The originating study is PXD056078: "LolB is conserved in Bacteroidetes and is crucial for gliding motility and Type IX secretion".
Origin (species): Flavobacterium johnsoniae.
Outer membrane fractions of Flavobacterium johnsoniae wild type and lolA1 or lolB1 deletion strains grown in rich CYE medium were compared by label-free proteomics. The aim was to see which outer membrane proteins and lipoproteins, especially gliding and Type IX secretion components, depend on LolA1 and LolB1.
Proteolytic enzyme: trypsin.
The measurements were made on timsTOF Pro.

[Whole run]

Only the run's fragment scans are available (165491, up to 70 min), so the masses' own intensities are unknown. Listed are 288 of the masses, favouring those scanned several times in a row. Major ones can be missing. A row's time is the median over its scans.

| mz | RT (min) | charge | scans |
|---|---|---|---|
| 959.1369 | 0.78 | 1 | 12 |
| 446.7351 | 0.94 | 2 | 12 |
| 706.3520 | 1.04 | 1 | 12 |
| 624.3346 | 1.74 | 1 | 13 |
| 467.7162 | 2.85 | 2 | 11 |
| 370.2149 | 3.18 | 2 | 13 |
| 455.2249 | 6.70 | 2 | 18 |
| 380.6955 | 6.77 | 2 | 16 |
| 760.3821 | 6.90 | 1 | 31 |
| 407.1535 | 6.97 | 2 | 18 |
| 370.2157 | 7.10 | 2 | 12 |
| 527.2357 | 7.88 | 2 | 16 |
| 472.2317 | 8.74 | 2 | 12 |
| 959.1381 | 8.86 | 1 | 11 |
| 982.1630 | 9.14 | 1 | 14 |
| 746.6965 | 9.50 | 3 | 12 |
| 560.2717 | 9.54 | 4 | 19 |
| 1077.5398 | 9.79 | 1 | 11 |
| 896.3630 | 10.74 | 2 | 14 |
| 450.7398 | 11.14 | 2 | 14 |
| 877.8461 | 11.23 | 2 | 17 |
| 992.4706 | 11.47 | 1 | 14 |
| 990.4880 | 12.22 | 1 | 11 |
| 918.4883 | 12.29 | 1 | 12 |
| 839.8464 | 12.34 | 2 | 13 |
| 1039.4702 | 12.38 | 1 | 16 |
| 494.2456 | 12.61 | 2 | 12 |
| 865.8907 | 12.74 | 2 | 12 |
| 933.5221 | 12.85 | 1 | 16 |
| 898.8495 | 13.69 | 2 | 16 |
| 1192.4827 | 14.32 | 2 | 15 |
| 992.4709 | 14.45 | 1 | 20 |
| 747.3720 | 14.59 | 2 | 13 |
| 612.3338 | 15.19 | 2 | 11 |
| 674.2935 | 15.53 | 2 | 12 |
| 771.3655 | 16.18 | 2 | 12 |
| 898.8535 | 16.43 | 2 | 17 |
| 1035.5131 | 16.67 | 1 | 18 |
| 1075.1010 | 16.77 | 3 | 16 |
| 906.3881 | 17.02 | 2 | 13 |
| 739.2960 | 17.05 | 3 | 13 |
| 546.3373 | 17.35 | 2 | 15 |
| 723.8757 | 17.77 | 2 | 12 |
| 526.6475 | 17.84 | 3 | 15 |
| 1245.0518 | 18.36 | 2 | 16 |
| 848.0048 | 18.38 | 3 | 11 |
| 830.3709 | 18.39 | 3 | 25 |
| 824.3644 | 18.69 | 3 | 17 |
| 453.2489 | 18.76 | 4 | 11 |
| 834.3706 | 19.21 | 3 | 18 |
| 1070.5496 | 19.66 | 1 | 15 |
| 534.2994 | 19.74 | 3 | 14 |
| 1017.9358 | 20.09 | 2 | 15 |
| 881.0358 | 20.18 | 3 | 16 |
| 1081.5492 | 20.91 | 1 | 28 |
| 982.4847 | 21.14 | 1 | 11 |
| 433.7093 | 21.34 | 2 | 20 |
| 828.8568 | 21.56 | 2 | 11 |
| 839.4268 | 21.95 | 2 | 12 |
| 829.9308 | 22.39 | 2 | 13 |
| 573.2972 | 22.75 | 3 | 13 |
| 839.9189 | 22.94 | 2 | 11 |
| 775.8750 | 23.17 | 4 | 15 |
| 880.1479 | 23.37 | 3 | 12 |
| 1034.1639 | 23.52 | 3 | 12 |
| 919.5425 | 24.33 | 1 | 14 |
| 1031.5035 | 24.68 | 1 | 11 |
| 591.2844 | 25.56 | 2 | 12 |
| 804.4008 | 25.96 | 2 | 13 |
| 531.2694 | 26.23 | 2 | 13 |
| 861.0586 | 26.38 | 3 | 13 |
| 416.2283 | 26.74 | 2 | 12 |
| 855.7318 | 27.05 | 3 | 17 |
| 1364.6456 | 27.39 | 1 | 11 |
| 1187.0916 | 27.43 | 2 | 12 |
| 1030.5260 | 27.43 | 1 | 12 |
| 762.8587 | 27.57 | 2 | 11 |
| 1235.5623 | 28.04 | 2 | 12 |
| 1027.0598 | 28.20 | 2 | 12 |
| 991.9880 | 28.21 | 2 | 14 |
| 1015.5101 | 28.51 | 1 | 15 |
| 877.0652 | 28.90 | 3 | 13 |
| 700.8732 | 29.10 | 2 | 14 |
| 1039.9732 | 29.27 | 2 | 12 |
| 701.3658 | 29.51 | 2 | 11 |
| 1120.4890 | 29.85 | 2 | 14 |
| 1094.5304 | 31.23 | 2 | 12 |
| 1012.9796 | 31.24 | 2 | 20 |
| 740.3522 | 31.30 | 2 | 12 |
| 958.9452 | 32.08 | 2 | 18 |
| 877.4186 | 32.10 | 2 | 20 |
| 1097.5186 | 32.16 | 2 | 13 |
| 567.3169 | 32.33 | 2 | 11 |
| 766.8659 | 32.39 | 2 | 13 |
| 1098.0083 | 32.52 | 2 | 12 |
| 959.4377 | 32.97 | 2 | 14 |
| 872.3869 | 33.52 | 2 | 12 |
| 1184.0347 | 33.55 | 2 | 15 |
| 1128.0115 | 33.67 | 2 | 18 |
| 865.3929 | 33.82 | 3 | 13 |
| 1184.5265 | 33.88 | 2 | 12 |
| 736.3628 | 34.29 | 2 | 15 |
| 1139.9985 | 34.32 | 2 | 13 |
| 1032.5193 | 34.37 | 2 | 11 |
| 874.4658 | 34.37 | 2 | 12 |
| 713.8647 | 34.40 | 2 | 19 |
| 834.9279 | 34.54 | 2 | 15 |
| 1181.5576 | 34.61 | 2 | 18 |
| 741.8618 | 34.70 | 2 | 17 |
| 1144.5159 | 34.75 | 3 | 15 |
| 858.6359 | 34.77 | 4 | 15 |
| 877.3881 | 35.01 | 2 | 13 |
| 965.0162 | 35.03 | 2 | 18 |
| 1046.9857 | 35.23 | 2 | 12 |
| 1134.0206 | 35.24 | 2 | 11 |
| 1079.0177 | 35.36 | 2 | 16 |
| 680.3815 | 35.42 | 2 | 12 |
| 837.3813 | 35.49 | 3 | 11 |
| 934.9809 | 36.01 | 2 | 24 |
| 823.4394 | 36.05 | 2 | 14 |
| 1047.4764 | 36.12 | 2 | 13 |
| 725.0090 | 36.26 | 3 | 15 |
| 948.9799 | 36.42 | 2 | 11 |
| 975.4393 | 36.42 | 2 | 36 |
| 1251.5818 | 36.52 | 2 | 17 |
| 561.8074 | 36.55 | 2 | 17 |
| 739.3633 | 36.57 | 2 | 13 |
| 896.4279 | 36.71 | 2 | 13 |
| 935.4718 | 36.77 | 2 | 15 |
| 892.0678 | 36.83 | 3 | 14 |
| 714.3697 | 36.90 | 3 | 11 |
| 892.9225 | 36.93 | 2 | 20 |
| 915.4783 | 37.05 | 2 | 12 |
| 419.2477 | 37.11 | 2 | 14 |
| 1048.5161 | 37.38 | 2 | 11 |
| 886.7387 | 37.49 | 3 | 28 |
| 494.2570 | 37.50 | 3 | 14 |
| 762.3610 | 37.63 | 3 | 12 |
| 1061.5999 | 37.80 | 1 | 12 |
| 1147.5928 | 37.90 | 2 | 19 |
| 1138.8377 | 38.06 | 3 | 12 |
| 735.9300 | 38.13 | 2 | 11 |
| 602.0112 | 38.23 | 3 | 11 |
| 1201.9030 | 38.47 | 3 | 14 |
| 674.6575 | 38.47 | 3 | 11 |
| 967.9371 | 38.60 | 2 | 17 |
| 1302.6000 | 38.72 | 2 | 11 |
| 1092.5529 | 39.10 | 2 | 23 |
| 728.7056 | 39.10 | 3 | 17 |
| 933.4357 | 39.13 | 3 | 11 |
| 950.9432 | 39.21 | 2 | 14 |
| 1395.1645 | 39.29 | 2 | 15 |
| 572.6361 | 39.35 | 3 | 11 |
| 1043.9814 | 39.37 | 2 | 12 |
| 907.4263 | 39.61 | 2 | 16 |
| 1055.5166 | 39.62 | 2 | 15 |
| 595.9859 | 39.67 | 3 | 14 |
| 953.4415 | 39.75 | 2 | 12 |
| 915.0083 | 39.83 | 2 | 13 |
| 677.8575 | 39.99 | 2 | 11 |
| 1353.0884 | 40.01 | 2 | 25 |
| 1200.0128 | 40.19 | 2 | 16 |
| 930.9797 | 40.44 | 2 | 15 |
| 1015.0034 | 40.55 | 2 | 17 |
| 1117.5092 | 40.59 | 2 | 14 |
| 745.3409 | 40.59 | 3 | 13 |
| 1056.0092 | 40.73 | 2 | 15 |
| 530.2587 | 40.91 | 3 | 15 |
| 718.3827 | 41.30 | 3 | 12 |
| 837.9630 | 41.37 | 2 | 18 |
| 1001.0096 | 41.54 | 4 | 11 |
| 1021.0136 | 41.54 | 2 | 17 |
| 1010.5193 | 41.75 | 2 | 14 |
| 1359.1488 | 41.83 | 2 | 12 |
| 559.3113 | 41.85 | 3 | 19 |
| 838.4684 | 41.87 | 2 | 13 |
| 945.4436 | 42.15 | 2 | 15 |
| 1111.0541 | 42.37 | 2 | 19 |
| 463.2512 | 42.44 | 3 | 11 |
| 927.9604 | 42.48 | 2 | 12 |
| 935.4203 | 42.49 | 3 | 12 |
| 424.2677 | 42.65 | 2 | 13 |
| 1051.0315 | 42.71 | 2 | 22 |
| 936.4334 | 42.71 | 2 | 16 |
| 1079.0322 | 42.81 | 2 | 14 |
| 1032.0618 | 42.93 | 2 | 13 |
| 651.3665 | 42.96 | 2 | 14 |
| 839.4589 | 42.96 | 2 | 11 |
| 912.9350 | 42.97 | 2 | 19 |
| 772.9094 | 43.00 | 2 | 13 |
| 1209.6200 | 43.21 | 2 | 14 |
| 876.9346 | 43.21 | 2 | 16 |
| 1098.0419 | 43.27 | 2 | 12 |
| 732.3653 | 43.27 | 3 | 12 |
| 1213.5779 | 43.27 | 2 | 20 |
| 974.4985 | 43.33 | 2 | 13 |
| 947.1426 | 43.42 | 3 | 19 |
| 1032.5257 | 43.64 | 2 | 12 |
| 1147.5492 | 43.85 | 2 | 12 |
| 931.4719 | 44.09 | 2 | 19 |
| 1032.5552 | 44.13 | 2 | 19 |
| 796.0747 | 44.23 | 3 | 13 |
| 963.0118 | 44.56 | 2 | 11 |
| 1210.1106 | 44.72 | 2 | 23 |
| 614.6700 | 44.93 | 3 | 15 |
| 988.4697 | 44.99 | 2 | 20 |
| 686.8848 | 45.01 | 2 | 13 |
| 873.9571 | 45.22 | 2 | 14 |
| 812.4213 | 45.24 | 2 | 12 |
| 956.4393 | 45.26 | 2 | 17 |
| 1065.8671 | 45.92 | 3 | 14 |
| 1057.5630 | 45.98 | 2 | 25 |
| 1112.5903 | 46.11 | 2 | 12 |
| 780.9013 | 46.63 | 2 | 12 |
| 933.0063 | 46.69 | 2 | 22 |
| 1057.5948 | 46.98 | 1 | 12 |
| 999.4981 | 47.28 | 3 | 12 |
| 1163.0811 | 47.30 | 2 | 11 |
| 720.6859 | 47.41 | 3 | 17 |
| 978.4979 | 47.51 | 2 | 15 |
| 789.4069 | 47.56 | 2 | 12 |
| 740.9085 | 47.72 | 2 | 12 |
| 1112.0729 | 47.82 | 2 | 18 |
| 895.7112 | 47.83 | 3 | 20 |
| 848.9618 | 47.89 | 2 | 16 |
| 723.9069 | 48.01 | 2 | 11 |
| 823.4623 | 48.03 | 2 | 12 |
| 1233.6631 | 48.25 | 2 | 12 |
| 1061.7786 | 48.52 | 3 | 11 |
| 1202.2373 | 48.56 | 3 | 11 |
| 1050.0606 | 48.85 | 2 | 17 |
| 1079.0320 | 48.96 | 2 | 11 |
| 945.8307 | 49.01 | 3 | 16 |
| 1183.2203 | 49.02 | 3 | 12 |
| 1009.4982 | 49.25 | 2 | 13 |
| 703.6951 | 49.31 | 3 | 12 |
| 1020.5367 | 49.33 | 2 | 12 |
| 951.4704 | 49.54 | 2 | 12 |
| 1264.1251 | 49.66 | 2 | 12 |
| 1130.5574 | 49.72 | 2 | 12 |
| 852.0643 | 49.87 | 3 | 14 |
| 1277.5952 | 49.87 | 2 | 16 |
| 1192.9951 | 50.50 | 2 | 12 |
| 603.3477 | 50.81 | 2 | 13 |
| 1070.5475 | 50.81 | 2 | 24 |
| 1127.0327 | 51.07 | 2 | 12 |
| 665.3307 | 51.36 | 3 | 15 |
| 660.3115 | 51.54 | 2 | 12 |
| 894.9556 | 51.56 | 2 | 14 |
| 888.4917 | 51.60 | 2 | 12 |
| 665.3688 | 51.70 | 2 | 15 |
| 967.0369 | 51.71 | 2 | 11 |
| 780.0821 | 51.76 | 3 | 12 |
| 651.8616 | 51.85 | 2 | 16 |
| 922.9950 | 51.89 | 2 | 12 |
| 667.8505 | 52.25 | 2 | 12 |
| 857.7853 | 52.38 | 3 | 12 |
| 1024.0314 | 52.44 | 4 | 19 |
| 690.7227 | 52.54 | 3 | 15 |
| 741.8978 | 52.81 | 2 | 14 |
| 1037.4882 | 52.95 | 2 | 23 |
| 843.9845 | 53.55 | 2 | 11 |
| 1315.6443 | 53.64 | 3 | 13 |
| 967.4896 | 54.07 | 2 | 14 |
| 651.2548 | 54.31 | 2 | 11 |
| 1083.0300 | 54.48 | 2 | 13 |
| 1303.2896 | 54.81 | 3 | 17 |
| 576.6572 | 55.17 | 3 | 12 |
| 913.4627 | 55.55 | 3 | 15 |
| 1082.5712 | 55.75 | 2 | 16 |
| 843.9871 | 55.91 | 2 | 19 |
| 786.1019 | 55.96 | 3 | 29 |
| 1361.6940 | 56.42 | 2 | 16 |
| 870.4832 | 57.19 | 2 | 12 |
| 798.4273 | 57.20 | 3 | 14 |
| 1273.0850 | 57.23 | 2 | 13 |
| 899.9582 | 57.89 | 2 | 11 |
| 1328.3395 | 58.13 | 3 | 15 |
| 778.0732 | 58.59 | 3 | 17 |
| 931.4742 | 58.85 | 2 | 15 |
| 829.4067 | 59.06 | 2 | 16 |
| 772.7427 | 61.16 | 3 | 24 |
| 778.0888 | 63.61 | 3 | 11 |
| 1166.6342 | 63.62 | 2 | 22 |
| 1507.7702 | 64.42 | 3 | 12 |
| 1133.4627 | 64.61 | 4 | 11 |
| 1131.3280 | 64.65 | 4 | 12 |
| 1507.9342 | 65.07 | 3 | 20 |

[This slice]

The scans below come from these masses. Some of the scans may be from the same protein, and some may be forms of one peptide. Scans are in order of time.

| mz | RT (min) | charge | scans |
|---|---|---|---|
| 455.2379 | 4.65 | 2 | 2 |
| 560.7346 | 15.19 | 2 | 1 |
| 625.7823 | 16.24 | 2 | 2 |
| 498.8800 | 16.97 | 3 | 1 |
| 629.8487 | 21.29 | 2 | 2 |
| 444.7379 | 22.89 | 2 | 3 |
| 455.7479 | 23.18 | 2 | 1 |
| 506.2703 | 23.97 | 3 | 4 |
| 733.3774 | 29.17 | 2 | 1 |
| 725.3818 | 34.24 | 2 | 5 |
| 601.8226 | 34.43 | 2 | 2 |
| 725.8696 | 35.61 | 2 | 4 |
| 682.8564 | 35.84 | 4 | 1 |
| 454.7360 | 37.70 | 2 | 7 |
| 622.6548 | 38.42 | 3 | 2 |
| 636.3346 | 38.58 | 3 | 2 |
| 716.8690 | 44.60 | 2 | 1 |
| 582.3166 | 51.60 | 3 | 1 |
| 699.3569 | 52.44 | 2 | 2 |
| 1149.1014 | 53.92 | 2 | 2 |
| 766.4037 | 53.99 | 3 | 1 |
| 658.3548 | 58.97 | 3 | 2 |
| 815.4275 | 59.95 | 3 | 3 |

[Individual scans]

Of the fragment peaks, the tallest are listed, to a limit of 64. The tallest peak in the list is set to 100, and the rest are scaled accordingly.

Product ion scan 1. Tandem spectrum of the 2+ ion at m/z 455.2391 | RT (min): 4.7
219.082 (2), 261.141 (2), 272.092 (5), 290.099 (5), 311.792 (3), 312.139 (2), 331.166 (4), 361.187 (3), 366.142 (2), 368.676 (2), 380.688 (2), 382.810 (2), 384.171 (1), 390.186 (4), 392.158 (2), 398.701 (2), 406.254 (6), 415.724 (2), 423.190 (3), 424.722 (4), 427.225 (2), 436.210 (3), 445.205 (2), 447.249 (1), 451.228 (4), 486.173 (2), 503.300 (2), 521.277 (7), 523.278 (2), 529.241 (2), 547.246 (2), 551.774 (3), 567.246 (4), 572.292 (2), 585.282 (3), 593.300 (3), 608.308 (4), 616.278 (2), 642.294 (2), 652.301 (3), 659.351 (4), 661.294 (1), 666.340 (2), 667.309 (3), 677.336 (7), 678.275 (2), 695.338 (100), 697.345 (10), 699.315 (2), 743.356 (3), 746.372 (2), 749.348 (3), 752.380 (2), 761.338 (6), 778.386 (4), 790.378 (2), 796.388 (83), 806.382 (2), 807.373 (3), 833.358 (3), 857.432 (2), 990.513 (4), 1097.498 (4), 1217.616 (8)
Top hit: LTSSDMKK (confidence 99%)
Annotated peaks: 261.14 -> y4++, 290.10 -> SSD internal, 390.19 -> y7-NH3++, 398.70 -> y7++, 406.25 -> y3+, 521.28 -> y4+, 608.31 -> y5+, 677.34 -> y6-H2O+, 695.34 -> y6+, 778.39 -> y7-H2O+, 796.39 -> y7+

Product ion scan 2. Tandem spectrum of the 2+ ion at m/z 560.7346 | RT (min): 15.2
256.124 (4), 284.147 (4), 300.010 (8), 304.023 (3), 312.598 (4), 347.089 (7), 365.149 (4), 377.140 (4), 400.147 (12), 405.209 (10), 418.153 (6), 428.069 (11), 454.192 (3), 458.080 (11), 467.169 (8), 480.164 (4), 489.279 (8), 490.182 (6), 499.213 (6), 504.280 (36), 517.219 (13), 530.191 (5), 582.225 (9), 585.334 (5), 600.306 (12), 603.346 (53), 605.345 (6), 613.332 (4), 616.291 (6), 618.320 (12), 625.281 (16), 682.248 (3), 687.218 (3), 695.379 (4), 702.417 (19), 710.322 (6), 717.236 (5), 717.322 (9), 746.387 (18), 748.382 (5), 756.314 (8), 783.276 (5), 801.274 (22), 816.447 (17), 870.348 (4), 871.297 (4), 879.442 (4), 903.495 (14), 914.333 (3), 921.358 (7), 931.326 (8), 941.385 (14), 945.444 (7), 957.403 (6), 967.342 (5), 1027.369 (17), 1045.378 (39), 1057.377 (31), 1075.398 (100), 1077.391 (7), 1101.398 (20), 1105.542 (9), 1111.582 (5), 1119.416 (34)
Top hit: YSNMGEYKE (confidence 90%)
Annotated peaks: 365.15 -> b3+, 625.28 -> y5+, 682.25 -> b6+, 756.31 -> y6+, 957.40 -> y8+
Further peaks fit a co-eluting peptide: ESSNVVVTER, charge 2, m/z 560.29; its peaks: 405.21 -> y3+, 418.15 -> b4+, 504.28 -> y4+, 603.35 -> y5+, 616.29 -> b6+, 702.42 -> y6+, 945.44 -> b9+

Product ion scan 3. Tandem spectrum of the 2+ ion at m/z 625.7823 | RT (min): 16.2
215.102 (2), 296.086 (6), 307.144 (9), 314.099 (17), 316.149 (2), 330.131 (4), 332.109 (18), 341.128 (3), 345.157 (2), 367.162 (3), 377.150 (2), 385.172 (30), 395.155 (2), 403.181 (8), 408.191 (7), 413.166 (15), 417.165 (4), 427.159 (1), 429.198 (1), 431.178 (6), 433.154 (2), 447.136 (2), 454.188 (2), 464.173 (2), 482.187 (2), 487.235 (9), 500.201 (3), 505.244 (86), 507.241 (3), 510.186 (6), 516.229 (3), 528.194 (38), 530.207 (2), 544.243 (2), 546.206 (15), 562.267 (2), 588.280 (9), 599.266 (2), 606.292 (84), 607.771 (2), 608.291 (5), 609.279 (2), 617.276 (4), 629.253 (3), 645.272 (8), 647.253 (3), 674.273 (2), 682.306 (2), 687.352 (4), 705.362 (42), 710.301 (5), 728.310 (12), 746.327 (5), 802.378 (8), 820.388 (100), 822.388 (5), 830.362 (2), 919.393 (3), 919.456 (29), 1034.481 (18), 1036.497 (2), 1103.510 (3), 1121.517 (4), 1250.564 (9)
Top hit: ESDVDVTPTC[+57.0215]K (confidence 99%)
Annotated peaks: 215.10 -> DV internal, 307.14 -> y2+, 314.10 -> b3-H2O+, 316.15 -> DVT internal, 330.13 -> DVD internal, 332.11 -> b3+, 403.18 -> a4+, 408.19 -> y3+, 413.17 -> b4-H2O+, 417.17 -> SDVD internal, 429.20 -> DVDV internal, 431.18 -> b4+, 487.24 -> y4-H2O+, 505.24 -> y4+, 528.19 -> b5-H2O+, 546.21 -> b5+, 588.28 -> y5-H2O+, 606.29 -> y5+, 617.28 -> a6+, 645.27 -> b6+, 687.35 -> y6-H2O+, 705.36 -> y6+, 728.31 -> b7-H2O+, 746.33 -> b7+, 802.38 -> y7-H2O+, 820.39 -> y7+, 919.46 -> y8+, 1034.48 -> y9+, 1103.51 -> y10-H2O+, 1121.52 -> y10+, 1250.56 -> precursor+

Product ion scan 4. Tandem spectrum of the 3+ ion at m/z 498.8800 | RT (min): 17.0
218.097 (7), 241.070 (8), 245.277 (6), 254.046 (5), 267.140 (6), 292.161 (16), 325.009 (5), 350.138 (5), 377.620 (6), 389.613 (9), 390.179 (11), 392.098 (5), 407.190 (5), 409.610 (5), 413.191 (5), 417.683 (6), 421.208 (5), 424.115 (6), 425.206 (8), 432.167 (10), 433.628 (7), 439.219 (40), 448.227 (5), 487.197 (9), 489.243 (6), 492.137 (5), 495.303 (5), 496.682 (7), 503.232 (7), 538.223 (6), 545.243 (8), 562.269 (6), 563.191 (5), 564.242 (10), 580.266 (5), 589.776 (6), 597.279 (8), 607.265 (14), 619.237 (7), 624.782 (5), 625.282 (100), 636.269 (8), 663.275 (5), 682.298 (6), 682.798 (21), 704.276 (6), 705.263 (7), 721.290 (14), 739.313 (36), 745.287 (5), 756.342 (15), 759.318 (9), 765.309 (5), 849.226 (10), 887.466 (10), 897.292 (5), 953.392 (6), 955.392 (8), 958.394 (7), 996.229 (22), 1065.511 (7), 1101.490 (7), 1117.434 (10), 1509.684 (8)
Top hit: MDKYSNMGEYKE (confidence 99%)
Annotated peaks: 407.19 -> DKY internal, 421.21 -> y3-H2O+, 439.22 -> y3+, 607.27 -> b5-H2O+, 624.78 -> y10++, 625.28 -> y5+, 682.30 -> y11++, 721.29 -> b6-H2O+, 739.31 -> b6+

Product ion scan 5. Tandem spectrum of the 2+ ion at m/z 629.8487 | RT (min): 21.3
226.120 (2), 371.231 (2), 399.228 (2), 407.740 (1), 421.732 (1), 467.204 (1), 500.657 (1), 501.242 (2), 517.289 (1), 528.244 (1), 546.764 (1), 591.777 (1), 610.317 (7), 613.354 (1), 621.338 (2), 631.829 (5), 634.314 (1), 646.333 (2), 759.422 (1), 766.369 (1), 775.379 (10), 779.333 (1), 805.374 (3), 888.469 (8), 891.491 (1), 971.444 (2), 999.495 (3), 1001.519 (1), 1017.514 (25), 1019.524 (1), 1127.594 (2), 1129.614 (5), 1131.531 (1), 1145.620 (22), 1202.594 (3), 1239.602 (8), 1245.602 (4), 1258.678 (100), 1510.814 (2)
Top hit: IKELEEQLEK (confidence 99%)
Annotated peaks: 371.23 -> b3+, 517.29 -> y4+, 613.35 -> b5+, 621.34 -> precursor-NH3++, 646.33 -> y5+, 775.38 -> y6+, 888.47 -> y7+, 999.50 -> y8-H2O+, 1017.51 -> y8+, 1127.59 -> y9-H2O+, 1145.62 -> y9+

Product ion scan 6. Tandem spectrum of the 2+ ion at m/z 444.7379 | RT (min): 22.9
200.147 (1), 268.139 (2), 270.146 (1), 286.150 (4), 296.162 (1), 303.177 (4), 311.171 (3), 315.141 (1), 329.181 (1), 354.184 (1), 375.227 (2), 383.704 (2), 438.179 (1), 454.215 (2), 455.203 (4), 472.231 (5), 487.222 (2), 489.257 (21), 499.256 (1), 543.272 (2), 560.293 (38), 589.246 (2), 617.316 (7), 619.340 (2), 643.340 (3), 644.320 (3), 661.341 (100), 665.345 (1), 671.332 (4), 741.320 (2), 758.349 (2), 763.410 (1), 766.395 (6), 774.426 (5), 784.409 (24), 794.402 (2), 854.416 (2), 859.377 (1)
Top hit: NLTAWQR (confidence 99%)
Annotated peaks: 286.15 -> y2-NH3+, 303.18 -> y2+, 311.17 -> b3-H2O+, 329.18 -> b3+, 472.23 -> y3-NH3+, 489.26 -> y3+, 543.27 -> y4-NH3+, 560.29 -> y4+, 644.32 -> y5-NH3+, 661.34 -> y5+, 774.43 -> y6+

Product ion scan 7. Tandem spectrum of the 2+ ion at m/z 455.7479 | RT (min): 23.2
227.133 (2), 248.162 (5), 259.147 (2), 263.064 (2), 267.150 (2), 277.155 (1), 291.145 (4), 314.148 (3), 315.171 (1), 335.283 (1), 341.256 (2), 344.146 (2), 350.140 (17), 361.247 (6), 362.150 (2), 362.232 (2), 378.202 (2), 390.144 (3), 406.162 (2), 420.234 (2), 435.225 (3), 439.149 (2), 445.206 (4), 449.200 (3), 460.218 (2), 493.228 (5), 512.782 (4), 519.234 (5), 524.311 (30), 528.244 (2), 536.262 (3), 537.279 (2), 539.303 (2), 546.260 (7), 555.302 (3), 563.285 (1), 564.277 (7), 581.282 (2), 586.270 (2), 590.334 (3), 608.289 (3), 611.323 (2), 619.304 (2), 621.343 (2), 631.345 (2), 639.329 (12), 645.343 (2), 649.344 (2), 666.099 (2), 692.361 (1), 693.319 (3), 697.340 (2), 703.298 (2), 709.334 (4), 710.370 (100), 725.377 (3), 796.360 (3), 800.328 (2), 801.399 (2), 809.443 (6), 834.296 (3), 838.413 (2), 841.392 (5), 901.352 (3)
Top hit: TVADYITK (confidence 99%)
Annotated peaks: 248.16 -> y2+, 277.16 -> YI internal, 361.25 -> y3+, 378.20 -> YIT internal, 493.23 -> DYIT internal, 524.31 -> y4+, 692.36 -> y6-H2O+, 710.37 -> y6+, 809.44 -> y7+

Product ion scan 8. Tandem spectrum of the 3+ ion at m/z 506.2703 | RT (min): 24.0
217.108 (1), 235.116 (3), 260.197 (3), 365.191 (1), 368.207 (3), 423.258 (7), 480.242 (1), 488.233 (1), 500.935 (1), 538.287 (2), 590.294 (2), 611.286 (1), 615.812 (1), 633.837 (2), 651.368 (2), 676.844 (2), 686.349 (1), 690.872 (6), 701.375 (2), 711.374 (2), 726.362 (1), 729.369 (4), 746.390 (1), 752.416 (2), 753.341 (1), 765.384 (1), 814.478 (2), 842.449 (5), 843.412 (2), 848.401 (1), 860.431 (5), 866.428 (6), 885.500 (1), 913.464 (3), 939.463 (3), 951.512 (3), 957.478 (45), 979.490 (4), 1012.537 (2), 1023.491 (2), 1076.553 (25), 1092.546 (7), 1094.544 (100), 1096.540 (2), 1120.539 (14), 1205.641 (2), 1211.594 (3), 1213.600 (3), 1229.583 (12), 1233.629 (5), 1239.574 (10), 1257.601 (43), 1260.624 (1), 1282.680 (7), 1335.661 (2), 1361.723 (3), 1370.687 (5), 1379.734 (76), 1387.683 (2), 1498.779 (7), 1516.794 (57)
Top hit: HPNRPYTLDYIK (confidence 99%)
Annotated peaks: 217.11 -> b2-H2O+, 235.12 -> b2+, 260.20 -> y2+, 368.21 -> PNR internal, 423.26 -> y3+, 488.23 -> b4-NH3+, 538.29 -> y4+, 651.37 -> y5+, 676.84 -> b11-H2O++, 729.37 -> PNRPYT internal, 752.42 -> y6+, 753.34 -> PYTLDY internal, 765.38 -> b6+, 866.43 -> b7+, 1012.54 -> y8+, 1094.54 -> b9+, 1257.60 -> b10+, 1282.68 -> y10+, 1361.72 -> y11-H2O+, 1370.69 -> b11+, 1379.73 -> y11+, 1516.79 -> precursor+

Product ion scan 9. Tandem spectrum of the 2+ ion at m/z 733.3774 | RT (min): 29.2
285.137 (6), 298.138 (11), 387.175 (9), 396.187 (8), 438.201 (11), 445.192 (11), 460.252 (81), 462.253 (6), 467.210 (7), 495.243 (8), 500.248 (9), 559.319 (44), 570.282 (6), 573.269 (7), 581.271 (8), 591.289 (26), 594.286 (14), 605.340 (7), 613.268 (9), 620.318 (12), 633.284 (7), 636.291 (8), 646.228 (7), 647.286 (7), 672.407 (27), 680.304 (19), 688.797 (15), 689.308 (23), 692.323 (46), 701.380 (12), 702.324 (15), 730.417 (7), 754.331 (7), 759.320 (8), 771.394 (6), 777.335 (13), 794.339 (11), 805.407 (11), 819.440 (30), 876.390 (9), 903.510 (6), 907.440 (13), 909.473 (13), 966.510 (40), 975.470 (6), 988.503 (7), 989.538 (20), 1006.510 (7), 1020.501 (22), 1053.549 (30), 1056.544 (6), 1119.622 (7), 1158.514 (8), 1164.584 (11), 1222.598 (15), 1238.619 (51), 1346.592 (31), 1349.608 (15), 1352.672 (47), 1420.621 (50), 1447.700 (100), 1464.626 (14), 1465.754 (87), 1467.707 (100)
Top hit: INGQSFM[+15.9949]IVGQQK (confidence 99%)
Annotated peaks: 396.19 -> b4-NH3+, 460.25 -> y4+, 500.25 -> b5+, 559.32 -> y5+, 672.41 -> y6+, 701.38 -> precursor-CH4SO++, 777.34 -> b7-NH3+, 794.34 -> b7+, 819.44 -> y7+, 907.44 -> b8+, 966.51 -> y8+, 988.50 -> b9-H2O+, 989.54 -> y9-CH4SO+, 1006.51 -> b9+, 1053.55 -> y9+, 1164.58 -> y10-NH3+, 1238.62 -> y11+, 1352.67 -> y12+, 1465.75 -> precursor+

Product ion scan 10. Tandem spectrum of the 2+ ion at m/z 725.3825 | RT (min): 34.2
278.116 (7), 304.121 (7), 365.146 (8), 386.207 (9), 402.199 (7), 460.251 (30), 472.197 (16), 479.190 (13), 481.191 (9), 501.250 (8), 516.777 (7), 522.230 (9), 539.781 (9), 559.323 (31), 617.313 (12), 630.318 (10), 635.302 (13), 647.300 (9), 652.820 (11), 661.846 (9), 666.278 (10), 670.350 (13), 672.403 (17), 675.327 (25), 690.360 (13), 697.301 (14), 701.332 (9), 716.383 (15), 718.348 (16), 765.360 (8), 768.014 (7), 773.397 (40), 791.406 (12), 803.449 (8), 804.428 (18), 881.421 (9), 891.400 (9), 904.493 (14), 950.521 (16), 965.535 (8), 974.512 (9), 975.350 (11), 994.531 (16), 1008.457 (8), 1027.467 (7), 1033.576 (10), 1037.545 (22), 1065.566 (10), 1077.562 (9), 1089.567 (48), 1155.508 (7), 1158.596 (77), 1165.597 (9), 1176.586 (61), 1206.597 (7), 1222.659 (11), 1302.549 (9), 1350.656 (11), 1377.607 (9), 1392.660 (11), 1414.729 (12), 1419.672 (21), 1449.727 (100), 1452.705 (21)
Compared with scan 9, the neutral mass is about 15.99 Da lighter. The peaks in common include scan 9's y4+, y5+ and y6+. Moved by the same mass: that scan's y7+ to 803.45, y8+ to 950.52, y9+ to 1037.55.
Top hit: INGQSFMIVGQQK (confidence 99%)
Annotated peaks: 386.21 -> y3-NH3+, 460.25 -> y4+, 559.32 -> y5+, 672.40 -> y6+, 716.38 -> precursor-H2O++, 803.45 -> y7+, 950.52 -> y8+, 1037.55 -> y9+, 1165.60 -> y10+

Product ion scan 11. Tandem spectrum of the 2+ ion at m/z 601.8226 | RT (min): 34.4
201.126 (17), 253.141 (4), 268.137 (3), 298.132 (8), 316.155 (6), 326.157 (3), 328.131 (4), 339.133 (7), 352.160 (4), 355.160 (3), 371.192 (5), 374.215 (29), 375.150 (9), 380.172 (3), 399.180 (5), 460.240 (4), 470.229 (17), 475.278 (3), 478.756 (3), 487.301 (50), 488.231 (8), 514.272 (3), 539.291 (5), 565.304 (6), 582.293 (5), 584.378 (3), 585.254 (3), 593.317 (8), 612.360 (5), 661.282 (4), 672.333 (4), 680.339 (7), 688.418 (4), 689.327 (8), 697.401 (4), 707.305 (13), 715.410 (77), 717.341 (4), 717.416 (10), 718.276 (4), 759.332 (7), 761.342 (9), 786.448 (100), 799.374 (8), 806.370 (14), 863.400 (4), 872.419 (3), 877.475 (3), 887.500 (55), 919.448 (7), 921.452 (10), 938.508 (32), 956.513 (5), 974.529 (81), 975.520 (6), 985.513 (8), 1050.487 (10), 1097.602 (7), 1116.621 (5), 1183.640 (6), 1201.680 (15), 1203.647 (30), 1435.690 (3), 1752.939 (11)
Top hit: DLSTADLIAQR (confidence 99%)
Annotated peaks: 201.13 -> a2+, 316.16 -> b3+, 374.22 -> y3+, 375.15 -> STAD internal, 460.24 -> a5+, 470.23 -> b5-H2O+, 478.76 -> y9-H2O++, 487.30 -> y4+, 488.23 -> b5+, 585.25 -> b6-H2O+, 593.32 -> precursor-NH3++, 697.40 -> y6-H2O+, 715.41 -> y6+, 786.45 -> y7+, 887.50 -> y8+, 956.51 -> y9-H2O+, 974.53 -> y9+

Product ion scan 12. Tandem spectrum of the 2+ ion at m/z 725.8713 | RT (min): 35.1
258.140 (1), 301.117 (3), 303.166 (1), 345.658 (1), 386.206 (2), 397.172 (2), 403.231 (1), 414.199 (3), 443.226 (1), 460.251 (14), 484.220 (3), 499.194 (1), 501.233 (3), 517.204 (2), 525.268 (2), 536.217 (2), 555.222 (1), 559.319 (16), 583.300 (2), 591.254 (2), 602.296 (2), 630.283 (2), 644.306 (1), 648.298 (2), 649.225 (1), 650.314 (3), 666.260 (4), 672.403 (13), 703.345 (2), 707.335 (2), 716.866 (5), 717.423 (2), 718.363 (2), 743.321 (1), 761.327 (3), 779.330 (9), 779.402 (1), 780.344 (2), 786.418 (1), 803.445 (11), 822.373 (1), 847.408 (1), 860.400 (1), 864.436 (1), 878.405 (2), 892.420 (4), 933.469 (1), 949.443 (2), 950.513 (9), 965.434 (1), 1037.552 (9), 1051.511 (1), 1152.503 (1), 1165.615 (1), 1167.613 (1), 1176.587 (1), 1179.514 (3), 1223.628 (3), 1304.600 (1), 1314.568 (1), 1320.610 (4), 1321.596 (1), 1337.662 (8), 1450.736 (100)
Relative to scan 10, this peptide measures about 0.98 Da heavier. Shared peaks include scan 10's y4+, y5+, y6+, y7+, y8+, y9+ and y10+.
Top hit: IN[+0.9840]GQSFMIVGQQK (confidence 90%)
Annotated peaks: 258.14 -> a3+, 301.12 -> N[+0.9840]GQ internal, 386.21 -> y3-NH3+, 397.17 -> b4-NH3+, 403.23 -> y3+, 414.20 -> b4+, 443.23 -> y4-NH3+, 460.25 -> y4+, 501.23 -> b5+, 559.32 -> y5+, 583.30 -> y10++, 630.28 -> b6-H2O+, 648.30 -> b6+, 672.40 -> y6+, 716.87 -> precursor-H2O++, 761.33 -> b7-H2O+, 779.33 -> b7+, 786.42 -> y7-NH3+, 803.45 -> y7+, 892.42 -> b8+, 933.47 -> y8-NH3+, 950.51 -> y8+, 1037.55 -> y9+, 1165.62 -> y10+, 1176.59 -> b11+, 1320.61 -> y12-NH3+, 1337.66 -> y12+, 1450.74 -> precursor+

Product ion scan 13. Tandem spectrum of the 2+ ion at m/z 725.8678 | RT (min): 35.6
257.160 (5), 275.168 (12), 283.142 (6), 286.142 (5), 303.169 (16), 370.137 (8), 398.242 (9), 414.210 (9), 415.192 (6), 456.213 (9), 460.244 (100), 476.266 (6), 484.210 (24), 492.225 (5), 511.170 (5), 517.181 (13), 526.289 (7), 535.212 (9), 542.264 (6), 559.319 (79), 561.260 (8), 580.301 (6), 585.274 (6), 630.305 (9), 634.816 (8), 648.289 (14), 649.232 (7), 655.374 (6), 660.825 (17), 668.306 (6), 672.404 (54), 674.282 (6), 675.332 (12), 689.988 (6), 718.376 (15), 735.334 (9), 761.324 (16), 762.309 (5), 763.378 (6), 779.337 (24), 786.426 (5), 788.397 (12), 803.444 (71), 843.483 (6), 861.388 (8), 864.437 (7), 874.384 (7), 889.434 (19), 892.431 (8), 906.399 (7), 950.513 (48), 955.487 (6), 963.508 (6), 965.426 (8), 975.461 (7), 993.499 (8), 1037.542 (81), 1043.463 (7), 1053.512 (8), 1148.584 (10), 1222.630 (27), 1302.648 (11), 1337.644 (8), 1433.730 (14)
Same precursor as scan 12. Recurring here: that scan's b8+, y4+, y5+, y6+, y7+, y8+, y9+ and y12+.
Top hit: IN[+0.9840]GQSFMIVGQQK (confidence 99%)
Annotated peaks: 257.16 -> y2-H2O+, 275.17 -> y2+, 286.14 -> b3+, 398.24 -> IVGQ internal, 460.24 -> y4+, 484.21 -> b5-NH3+, 559.32 -> y5+, 648.29 -> b6+, 655.37 -> y6-NH3+, 660.83 -> y12-NH3++, 672.40 -> y6+, 761.32 -> b7-H2O+, 762.31 -> b7-NH3+, 779.34 -> b7+, 786.43 -> y7-NH3+, 803.44 -> y7+, 892.43 -> b8+, 950.51 -> y8+, 1037.54 -> y9+, 1148.58 -> y10-NH3+, 1222.63 -> y11+, 1337.64 -> y12+

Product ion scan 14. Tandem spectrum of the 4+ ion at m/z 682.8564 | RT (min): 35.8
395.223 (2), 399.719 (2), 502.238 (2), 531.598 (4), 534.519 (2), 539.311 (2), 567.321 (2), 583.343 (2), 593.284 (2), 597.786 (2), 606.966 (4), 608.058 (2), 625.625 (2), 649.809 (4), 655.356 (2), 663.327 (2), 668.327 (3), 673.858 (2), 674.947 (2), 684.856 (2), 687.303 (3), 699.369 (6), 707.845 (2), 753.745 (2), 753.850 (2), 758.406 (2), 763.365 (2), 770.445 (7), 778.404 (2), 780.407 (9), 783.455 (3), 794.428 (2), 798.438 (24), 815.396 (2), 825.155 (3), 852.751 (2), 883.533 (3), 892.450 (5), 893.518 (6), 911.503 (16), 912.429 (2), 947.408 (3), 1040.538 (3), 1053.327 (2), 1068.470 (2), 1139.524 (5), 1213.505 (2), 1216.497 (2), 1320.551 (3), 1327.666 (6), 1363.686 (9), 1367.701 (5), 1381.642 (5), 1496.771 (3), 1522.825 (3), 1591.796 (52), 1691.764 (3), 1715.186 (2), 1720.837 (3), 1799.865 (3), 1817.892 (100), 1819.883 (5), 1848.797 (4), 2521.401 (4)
Top hit: QKLVDDVIPEPLGGAHYDRETTFK (confidence 90%)
Annotated peaks: 395.22 -> y3+, 399.72 -> b7++, 567.32 -> b5-NH3+, 699.37 -> b6+, 758.41 -> b15-NH3++, 770.45 -> a7+, 798.44 -> b7+, 883.53 -> a8+, 893.52 -> b8-H2O+, 911.50 -> b8+, 1381.64 -> y12+, 1591.80 -> y14+, 1720.84 -> y15+, 1799.87 -> y16-H2O+, 1817.89 -> y16+

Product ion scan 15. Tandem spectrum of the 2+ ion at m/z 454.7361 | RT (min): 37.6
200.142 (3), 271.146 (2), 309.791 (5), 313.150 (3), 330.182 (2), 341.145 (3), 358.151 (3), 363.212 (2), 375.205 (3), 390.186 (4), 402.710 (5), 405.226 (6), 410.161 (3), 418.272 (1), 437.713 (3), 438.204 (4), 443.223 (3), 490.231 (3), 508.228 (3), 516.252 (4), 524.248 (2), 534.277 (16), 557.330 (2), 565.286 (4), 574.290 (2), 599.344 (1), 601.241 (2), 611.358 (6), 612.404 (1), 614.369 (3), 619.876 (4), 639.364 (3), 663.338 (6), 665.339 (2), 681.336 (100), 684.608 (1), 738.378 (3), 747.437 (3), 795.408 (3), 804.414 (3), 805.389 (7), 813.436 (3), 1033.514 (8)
Top hit: NIFEMVR (confidence 95%)
Annotated peaks: 200.14 -> a2+, 375.21 -> b3+, 405.23 -> y3+, 516.25 -> y4-H2O+, 534.28 -> y4+, 663.34 -> y5-H2O+, 681.34 -> y5+

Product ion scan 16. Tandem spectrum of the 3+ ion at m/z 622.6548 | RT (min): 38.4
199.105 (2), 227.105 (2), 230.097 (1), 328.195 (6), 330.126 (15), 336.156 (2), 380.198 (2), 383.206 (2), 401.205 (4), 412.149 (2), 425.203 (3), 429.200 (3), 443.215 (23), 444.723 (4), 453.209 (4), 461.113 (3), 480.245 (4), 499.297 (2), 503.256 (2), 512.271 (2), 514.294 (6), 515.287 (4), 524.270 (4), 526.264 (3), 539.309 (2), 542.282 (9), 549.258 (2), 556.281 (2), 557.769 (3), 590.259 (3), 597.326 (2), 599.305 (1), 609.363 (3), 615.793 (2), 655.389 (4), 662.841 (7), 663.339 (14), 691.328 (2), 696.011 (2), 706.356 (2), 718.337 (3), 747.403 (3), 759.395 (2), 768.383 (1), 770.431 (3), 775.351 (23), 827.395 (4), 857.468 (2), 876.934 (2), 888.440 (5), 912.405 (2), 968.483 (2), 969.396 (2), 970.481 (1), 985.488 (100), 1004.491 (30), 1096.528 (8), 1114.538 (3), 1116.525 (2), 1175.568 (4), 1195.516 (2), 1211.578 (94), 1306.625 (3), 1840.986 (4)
Top hit: LVDDVIPEPLGGAHYDR (confidence 99%)
Annotated peaks: 227.11 -> y3++, 425.20 -> b4-H2O+, 429.20 -> VDDV internal, 443.22 -> b4+, 444.72 -> y8++, 453.21 -> y3+, 524.27 -> b5-H2O+, 542.28 -> b5+, 549.26 -> y10-NH3++, 557.77 -> y10++, 590.26 -> y4+, 662.84 -> y12++, 718.34 -> y6+, 775.35 -> y7+, 827.40 -> y15++, 876.93 -> y16++, 888.44 -> y8+, 985.49 -> y9+, 1096.53 -> y10-H2O+, 1114.54 -> y10+, 1211.58 -> y11+

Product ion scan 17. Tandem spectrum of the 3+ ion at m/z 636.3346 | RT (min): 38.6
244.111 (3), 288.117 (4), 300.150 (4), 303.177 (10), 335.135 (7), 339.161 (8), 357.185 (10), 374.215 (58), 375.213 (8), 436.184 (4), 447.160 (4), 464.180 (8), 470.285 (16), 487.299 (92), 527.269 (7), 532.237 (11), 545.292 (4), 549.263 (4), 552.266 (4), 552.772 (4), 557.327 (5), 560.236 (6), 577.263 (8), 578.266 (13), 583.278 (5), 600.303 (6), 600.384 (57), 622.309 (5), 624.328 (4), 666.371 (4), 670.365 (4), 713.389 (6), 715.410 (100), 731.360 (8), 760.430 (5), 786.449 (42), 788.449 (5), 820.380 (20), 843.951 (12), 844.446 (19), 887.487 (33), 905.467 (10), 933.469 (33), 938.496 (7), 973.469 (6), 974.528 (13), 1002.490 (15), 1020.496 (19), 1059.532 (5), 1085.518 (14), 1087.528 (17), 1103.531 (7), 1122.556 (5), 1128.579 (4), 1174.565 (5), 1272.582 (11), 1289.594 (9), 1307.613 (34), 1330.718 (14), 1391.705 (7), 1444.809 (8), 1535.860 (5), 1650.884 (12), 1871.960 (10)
Compared with scan 11, the neutral mass is about 704.35 Da heavier. Recurring here: that scan's y3+, y4+, y6+, y7+, y8+ and y9+. Moved by the same mass: that scan's b3+ to 1020.50 (b9+ here).
Top hit: GYNELKDLSTADLIAQR (confidence 99%)
Annotated peaks: 288.12 -> TAD internal, 303.18 -> y2+, 335.14 -> b3+, 357.19 -> y3-NH3+, 374.22 -> y3+, 436.18 -> a4+, 464.18 -> b4+, 487.30 -> y4+, 549.26 -> a5+, 552.27 -> b10-H2O++, 552.77 -> b10-H2O++ isotope, 560.24 -> b5-NH3+, 577.26 -> b5+, 600.38 -> y5+, 715.41 -> y6+, 786.45 -> y7+, 820.38 -> b7+, 843.95 -> y15++, 844.45 -> y15++ isotope, 887.49 -> y8+, 905.47 -> a8+, 933.47 -> b8+, 974.53 -> y9+, 1002.49 -> b9-H2O+, 1020.50 -> b9+, 1103.53 -> b10-H2O+, 1174.57 -> b11-H2O+, 1289.59 -> b12-H2O+, 1307.61 -> b12+

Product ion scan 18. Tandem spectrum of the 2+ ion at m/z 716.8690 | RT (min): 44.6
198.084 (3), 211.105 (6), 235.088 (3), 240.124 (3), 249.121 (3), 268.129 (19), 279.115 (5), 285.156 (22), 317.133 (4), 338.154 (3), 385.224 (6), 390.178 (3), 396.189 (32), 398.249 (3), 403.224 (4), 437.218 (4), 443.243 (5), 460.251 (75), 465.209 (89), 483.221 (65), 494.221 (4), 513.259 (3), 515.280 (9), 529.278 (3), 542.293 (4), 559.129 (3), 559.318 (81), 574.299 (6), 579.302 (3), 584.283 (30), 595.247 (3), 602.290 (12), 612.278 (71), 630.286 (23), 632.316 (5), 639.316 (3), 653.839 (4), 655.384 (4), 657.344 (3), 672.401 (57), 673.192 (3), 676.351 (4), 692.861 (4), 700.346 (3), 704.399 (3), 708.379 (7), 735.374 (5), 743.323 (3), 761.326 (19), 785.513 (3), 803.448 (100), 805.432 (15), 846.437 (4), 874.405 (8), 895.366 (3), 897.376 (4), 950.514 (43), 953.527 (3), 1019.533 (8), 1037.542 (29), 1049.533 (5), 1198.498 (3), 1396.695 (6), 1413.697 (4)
Relative to scan 10, this peptide measures about 17.03 Da lighter. Recurring here: that scan's y4+, y5+, y6+, y7+, y8+ and y9+.
Top hit: IN[-17.0265]GQSFMIVGQQK (confidence 60%) or INGQ[-17.0265]SFMIVGQQK (confidence 10%)
Annotated peaks (best match): 211.11 -> b2+, 268.13 -> b3+, 279.12 -> FM internal, 285.16 -> VGQ internal, 396.19 -> b4+, 403.22 -> y3+, 460.25 -> y4+, 465.21 -> b5-H2O+, 483.22 -> b5+, 542.29 -> y5-NH3+, 559.32 -> y5+, 574.30 -> y10-H2O++, 602.29 -> a6+, 612.28 -> b6-H2O+, 630.29 -> b6+, 655.38 -> y6-NH3+, 672.40 -> y6+, 743.32 -> b7-H2O+, 761.33 -> b7+, 803.45 -> y7+, 874.41 -> b8+, 950.51 -> y8+, 1019.53 -> y9-H2O+, 1037.54 -> y9+

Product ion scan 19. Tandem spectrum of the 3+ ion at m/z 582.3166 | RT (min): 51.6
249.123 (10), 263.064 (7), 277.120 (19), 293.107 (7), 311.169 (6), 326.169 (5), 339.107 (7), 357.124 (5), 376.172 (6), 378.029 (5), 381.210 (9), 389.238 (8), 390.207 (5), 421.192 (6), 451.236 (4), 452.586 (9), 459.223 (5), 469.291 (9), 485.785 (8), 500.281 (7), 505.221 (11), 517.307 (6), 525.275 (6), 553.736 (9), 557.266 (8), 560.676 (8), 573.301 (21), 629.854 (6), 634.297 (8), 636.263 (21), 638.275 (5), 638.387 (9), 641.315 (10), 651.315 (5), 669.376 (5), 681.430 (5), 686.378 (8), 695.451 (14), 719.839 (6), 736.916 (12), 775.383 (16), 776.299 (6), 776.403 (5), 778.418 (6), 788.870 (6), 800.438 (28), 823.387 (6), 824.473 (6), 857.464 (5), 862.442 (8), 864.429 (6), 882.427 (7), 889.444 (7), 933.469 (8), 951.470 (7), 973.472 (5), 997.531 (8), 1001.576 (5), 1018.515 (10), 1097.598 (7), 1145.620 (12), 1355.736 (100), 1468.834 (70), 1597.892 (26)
Against scan 5, this peptide measures about 486.25 Da heavier. The peaks in common include scan 5's y6+ and y9+. Shifted by that mass: that scan's b3+ to 857.46 (b7+ here).
Top hit: FELPIKELEEQLEK (confidence 99%)
Annotated peaks: 249.12 -> a2+, 277.12 -> b2+, 389.24 -> y3+, 390.21 -> b3+, 452.59 -> y11+++, 485.79 -> b8++, 500.28 -> y4-NH3+, 517.31 -> y4+, 573.30 -> y9++, 629.85 -> y10++, 669.38 -> y11-H2O++, 775.38 -> y6+, 857.46 -> b7+, 1145.62 -> y9+, 1355.74 -> y11+, 1468.83 -> y12+, 1597.89 -> y13+

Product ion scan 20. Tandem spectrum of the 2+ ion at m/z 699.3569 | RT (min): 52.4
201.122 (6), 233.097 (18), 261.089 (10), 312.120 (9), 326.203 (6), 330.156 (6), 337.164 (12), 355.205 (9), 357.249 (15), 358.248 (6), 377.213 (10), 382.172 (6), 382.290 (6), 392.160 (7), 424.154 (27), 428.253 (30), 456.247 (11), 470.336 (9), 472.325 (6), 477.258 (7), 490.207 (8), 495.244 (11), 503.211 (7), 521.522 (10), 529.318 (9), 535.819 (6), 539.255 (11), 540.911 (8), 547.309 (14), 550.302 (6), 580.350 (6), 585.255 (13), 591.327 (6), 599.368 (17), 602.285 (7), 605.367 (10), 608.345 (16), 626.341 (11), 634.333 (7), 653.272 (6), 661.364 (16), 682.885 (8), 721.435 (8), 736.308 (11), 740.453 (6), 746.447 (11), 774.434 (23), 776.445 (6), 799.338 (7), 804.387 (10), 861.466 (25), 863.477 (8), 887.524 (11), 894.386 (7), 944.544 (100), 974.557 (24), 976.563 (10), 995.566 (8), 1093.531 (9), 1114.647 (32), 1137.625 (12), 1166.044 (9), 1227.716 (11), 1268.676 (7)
Top hit: MEYLDFELPIK (confidence 99%)
Annotated peaks: 233.10 -> a2+, 261.09 -> b2+, 357.25 -> y3+, 424.15 -> b3+, 470.34 -> y4+, 599.37 -> y5+, 746.45 -> y6+, 799.34 -> b6+, 861.47 -> y7+, 974.56 -> y8+, 1137.63 -> y9+

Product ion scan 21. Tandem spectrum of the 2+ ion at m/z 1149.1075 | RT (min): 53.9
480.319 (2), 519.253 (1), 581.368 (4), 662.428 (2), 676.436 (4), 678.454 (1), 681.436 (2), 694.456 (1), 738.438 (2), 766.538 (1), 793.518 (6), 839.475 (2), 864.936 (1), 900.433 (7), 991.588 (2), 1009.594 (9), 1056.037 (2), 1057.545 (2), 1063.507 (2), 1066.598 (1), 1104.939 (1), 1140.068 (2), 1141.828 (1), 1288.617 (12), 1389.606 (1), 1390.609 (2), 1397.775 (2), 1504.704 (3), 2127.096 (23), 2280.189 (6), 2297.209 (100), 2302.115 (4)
Top hit: GIPVLTLVDTPGAYPGLEAEER (confidence 90%)
Annotated peaks: 480.32 -> b5+, 581.37 -> b6+, 676.44 -> b7-H2O+, 694.46 -> b7+, 793.52 -> b8+, 900.43 -> y8+, 991.59 -> b10-H2O+, 1009.59 -> b10+, 1063.51 -> y9+, 1288.62 -> y12+, 1397.78 -> b14+, 1504.70 -> y14+, 2127.10 -> y20+, 2297.21 -> precursor+

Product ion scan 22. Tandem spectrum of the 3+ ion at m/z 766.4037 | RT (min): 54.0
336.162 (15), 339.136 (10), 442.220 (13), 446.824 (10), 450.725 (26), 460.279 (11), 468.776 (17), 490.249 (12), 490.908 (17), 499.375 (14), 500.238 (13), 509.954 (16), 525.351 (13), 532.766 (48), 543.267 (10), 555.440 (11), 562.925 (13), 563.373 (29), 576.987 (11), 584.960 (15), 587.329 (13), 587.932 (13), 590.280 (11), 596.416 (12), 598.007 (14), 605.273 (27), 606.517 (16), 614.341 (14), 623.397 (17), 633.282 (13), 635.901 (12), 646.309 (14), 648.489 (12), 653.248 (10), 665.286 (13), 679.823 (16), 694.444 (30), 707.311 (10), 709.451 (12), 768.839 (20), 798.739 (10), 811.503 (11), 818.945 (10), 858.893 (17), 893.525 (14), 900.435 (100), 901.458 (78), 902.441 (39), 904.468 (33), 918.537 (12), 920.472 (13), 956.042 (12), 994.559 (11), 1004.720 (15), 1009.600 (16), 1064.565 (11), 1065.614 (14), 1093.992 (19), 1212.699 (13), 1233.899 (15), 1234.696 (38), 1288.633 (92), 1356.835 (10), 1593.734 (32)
Top hit: GIPVLTLVDTPGAYPGLEAEER (confidence 50%)
Annotated peaks: 442.22 -> y8-NH3++, 450.73 -> y8++, 633.28 -> y5+, 694.44 -> b7+, 900.44 -> y8+, 1009.60 -> b10+, 1234.70 -> b13+, 1288.63 -> y12+

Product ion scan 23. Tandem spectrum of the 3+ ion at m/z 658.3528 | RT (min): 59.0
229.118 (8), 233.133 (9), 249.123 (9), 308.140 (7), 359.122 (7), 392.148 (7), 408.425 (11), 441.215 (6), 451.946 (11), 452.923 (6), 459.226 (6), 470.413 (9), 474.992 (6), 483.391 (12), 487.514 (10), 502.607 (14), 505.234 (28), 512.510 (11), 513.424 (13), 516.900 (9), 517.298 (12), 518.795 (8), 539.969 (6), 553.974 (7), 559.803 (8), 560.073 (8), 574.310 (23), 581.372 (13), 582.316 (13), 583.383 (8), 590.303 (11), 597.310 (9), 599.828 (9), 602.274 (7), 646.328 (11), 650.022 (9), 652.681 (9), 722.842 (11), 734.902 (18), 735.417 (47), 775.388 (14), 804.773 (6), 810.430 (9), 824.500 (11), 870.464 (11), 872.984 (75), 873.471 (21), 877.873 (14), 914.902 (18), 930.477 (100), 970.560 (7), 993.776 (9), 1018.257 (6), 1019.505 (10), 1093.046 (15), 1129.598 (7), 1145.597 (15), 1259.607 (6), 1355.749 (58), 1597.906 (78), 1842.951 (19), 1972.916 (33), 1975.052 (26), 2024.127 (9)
Against scan 19, this peptide measures about 228.11 Da heavier. Recurring here: that scan's y4+, y6+, y9+ and y11+. Shifted by that mass, divided by the ion's charge: scan 19's b2+ to 505.23 (b4+ here), b8++ to 599.83 (b10++ here).
Top hit: LDFELPIKELEEQLEK (confidence 99%)
Annotated peaks: 229.12 -> b2+, 392.15 -> DFE internal, 505.23 -> b4+, 517.30 -> y4+, 582.32 -> y14+++, 599.83 -> b10++, 646.33 -> y5+, 652.68 -> precursor-NH3+++, 734.90 -> y12++, 775.39 -> y6+, 810.43 -> b7-H2O+, 870.46 -> y7-H2O+, 872.98 -> y14++, 930.48 -> y15++, 1145.60 -> y9+, 1355.75 -> y11+, 1842.95 -> y15-NH3+

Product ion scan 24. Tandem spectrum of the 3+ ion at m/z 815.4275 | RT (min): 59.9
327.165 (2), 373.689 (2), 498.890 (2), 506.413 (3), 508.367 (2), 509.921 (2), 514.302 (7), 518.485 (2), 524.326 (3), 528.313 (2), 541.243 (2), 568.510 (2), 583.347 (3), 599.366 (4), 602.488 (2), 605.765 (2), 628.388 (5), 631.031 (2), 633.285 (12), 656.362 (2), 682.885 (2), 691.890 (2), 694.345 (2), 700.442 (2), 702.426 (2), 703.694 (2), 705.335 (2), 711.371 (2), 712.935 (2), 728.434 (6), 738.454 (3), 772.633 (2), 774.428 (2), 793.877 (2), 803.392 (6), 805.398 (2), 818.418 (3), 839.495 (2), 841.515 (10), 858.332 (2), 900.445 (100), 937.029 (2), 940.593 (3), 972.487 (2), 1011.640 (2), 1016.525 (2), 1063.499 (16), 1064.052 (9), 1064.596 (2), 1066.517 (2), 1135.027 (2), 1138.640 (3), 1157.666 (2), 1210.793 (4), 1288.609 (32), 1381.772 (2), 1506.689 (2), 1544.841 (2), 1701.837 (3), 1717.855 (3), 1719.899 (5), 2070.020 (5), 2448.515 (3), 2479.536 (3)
Compared with scan 21, this peptide measures about 147.06 Da heavier. Shared peaks include scan 21's y8+, y9+ and y12+. Shifted by that mass: scan 21's b6+ to 728.43 (b7+ here), b7+ to 841.52 (b8+ here), b8+ to 940.59 (b9+ here), b14+ to 1544.84 (b15+ here).
Top hit: FGIPVLTLVDTPGAYPGLEAEER (confidence 99%)
Annotated peaks: 327.17 -> TPGA internal, 373.69 -> y6++, 514.30 -> b5+, 633.29 -> y5+, 700.44 -> a7+, 728.43 -> b7+, 793.88 -> y15-NH3++, 803.39 -> y7+, 841.52 -> b8+, 900.45 -> y8+, 940.59 -> b9+, 1063.50 -> y9+, 1064.05 -> y20++, 1138.64 -> b11-H2O+, 1288.61 -> y12+, 1381.77 -> b14+, 1544.84 -> b15+

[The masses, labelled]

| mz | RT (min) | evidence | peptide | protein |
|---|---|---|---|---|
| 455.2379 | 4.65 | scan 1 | LTSSDMKK | accA |
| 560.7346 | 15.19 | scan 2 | YSNMGEYKE | accA |
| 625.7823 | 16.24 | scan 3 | ESDVDVTPTC[+57.0215]K | accA |
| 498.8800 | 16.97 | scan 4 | MDKYSNMGEYKE | accA |
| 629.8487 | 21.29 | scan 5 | IKELEEQLEK | accA |
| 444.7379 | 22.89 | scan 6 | NLTAWQR | accA |
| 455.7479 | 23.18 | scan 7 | TVADYITK | accA |
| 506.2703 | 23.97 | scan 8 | HPNRPYTLDYIK | accA |
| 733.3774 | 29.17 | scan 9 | INGQSFM[+15.9949]IVGQQK | accA |
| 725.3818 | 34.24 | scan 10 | INGQSFMIVGQQK | accA |
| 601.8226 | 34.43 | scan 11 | DLSTADLIAQR | accA |
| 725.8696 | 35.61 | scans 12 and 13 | IN[+0.9840]GQSFMIVGQQK | accA |
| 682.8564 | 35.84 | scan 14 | QKLVDDVIPEPLGGAHYDRETTFK | accA |
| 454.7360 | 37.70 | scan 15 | NIFEMVR | accA |
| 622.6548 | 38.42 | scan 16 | LVDDVIPEPLGGAHYDR | accA |
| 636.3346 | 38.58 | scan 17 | GYNELKDLSTADLIAQR | accA |
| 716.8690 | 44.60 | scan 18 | IN[-17.0265]GQSFMIVGQQK (uncertain) | accA, if the peptide is right |
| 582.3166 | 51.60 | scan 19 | FELPIKELEEQLEK | accA |
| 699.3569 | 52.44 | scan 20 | MEYLDFELPIK | accA |
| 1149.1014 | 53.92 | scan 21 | GIPVLTLVDTPGAYPGLEAEER | accA |
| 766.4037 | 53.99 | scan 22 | GIPVLTLVDTPGAYPGLEAEER (only a guess) | accA, if the peptide is right |
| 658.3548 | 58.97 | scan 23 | LDFELPIKELEEQLEK | accA |
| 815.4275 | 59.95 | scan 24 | FGIPVLTLVDTPGAYPGLEAEER | accA |

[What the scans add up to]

- Scans 1, 2, 3, 4, 5, 6, 7, 8, 9, 10, 11, 12, 13, 14, 15, 16, 17, 19, 20, 21, 23 and 24: 19 peptides of Acetyl-coenzyme A carboxylase carboxyl transferase subunit alpha (accA, A5FNY7). These scans cover residues 1-19, 26-36, 52-58, 64-75, 104-116, 149-171, 180-186 and 249-317 of its 317 residues. Scans 18 and 22 may belong here too.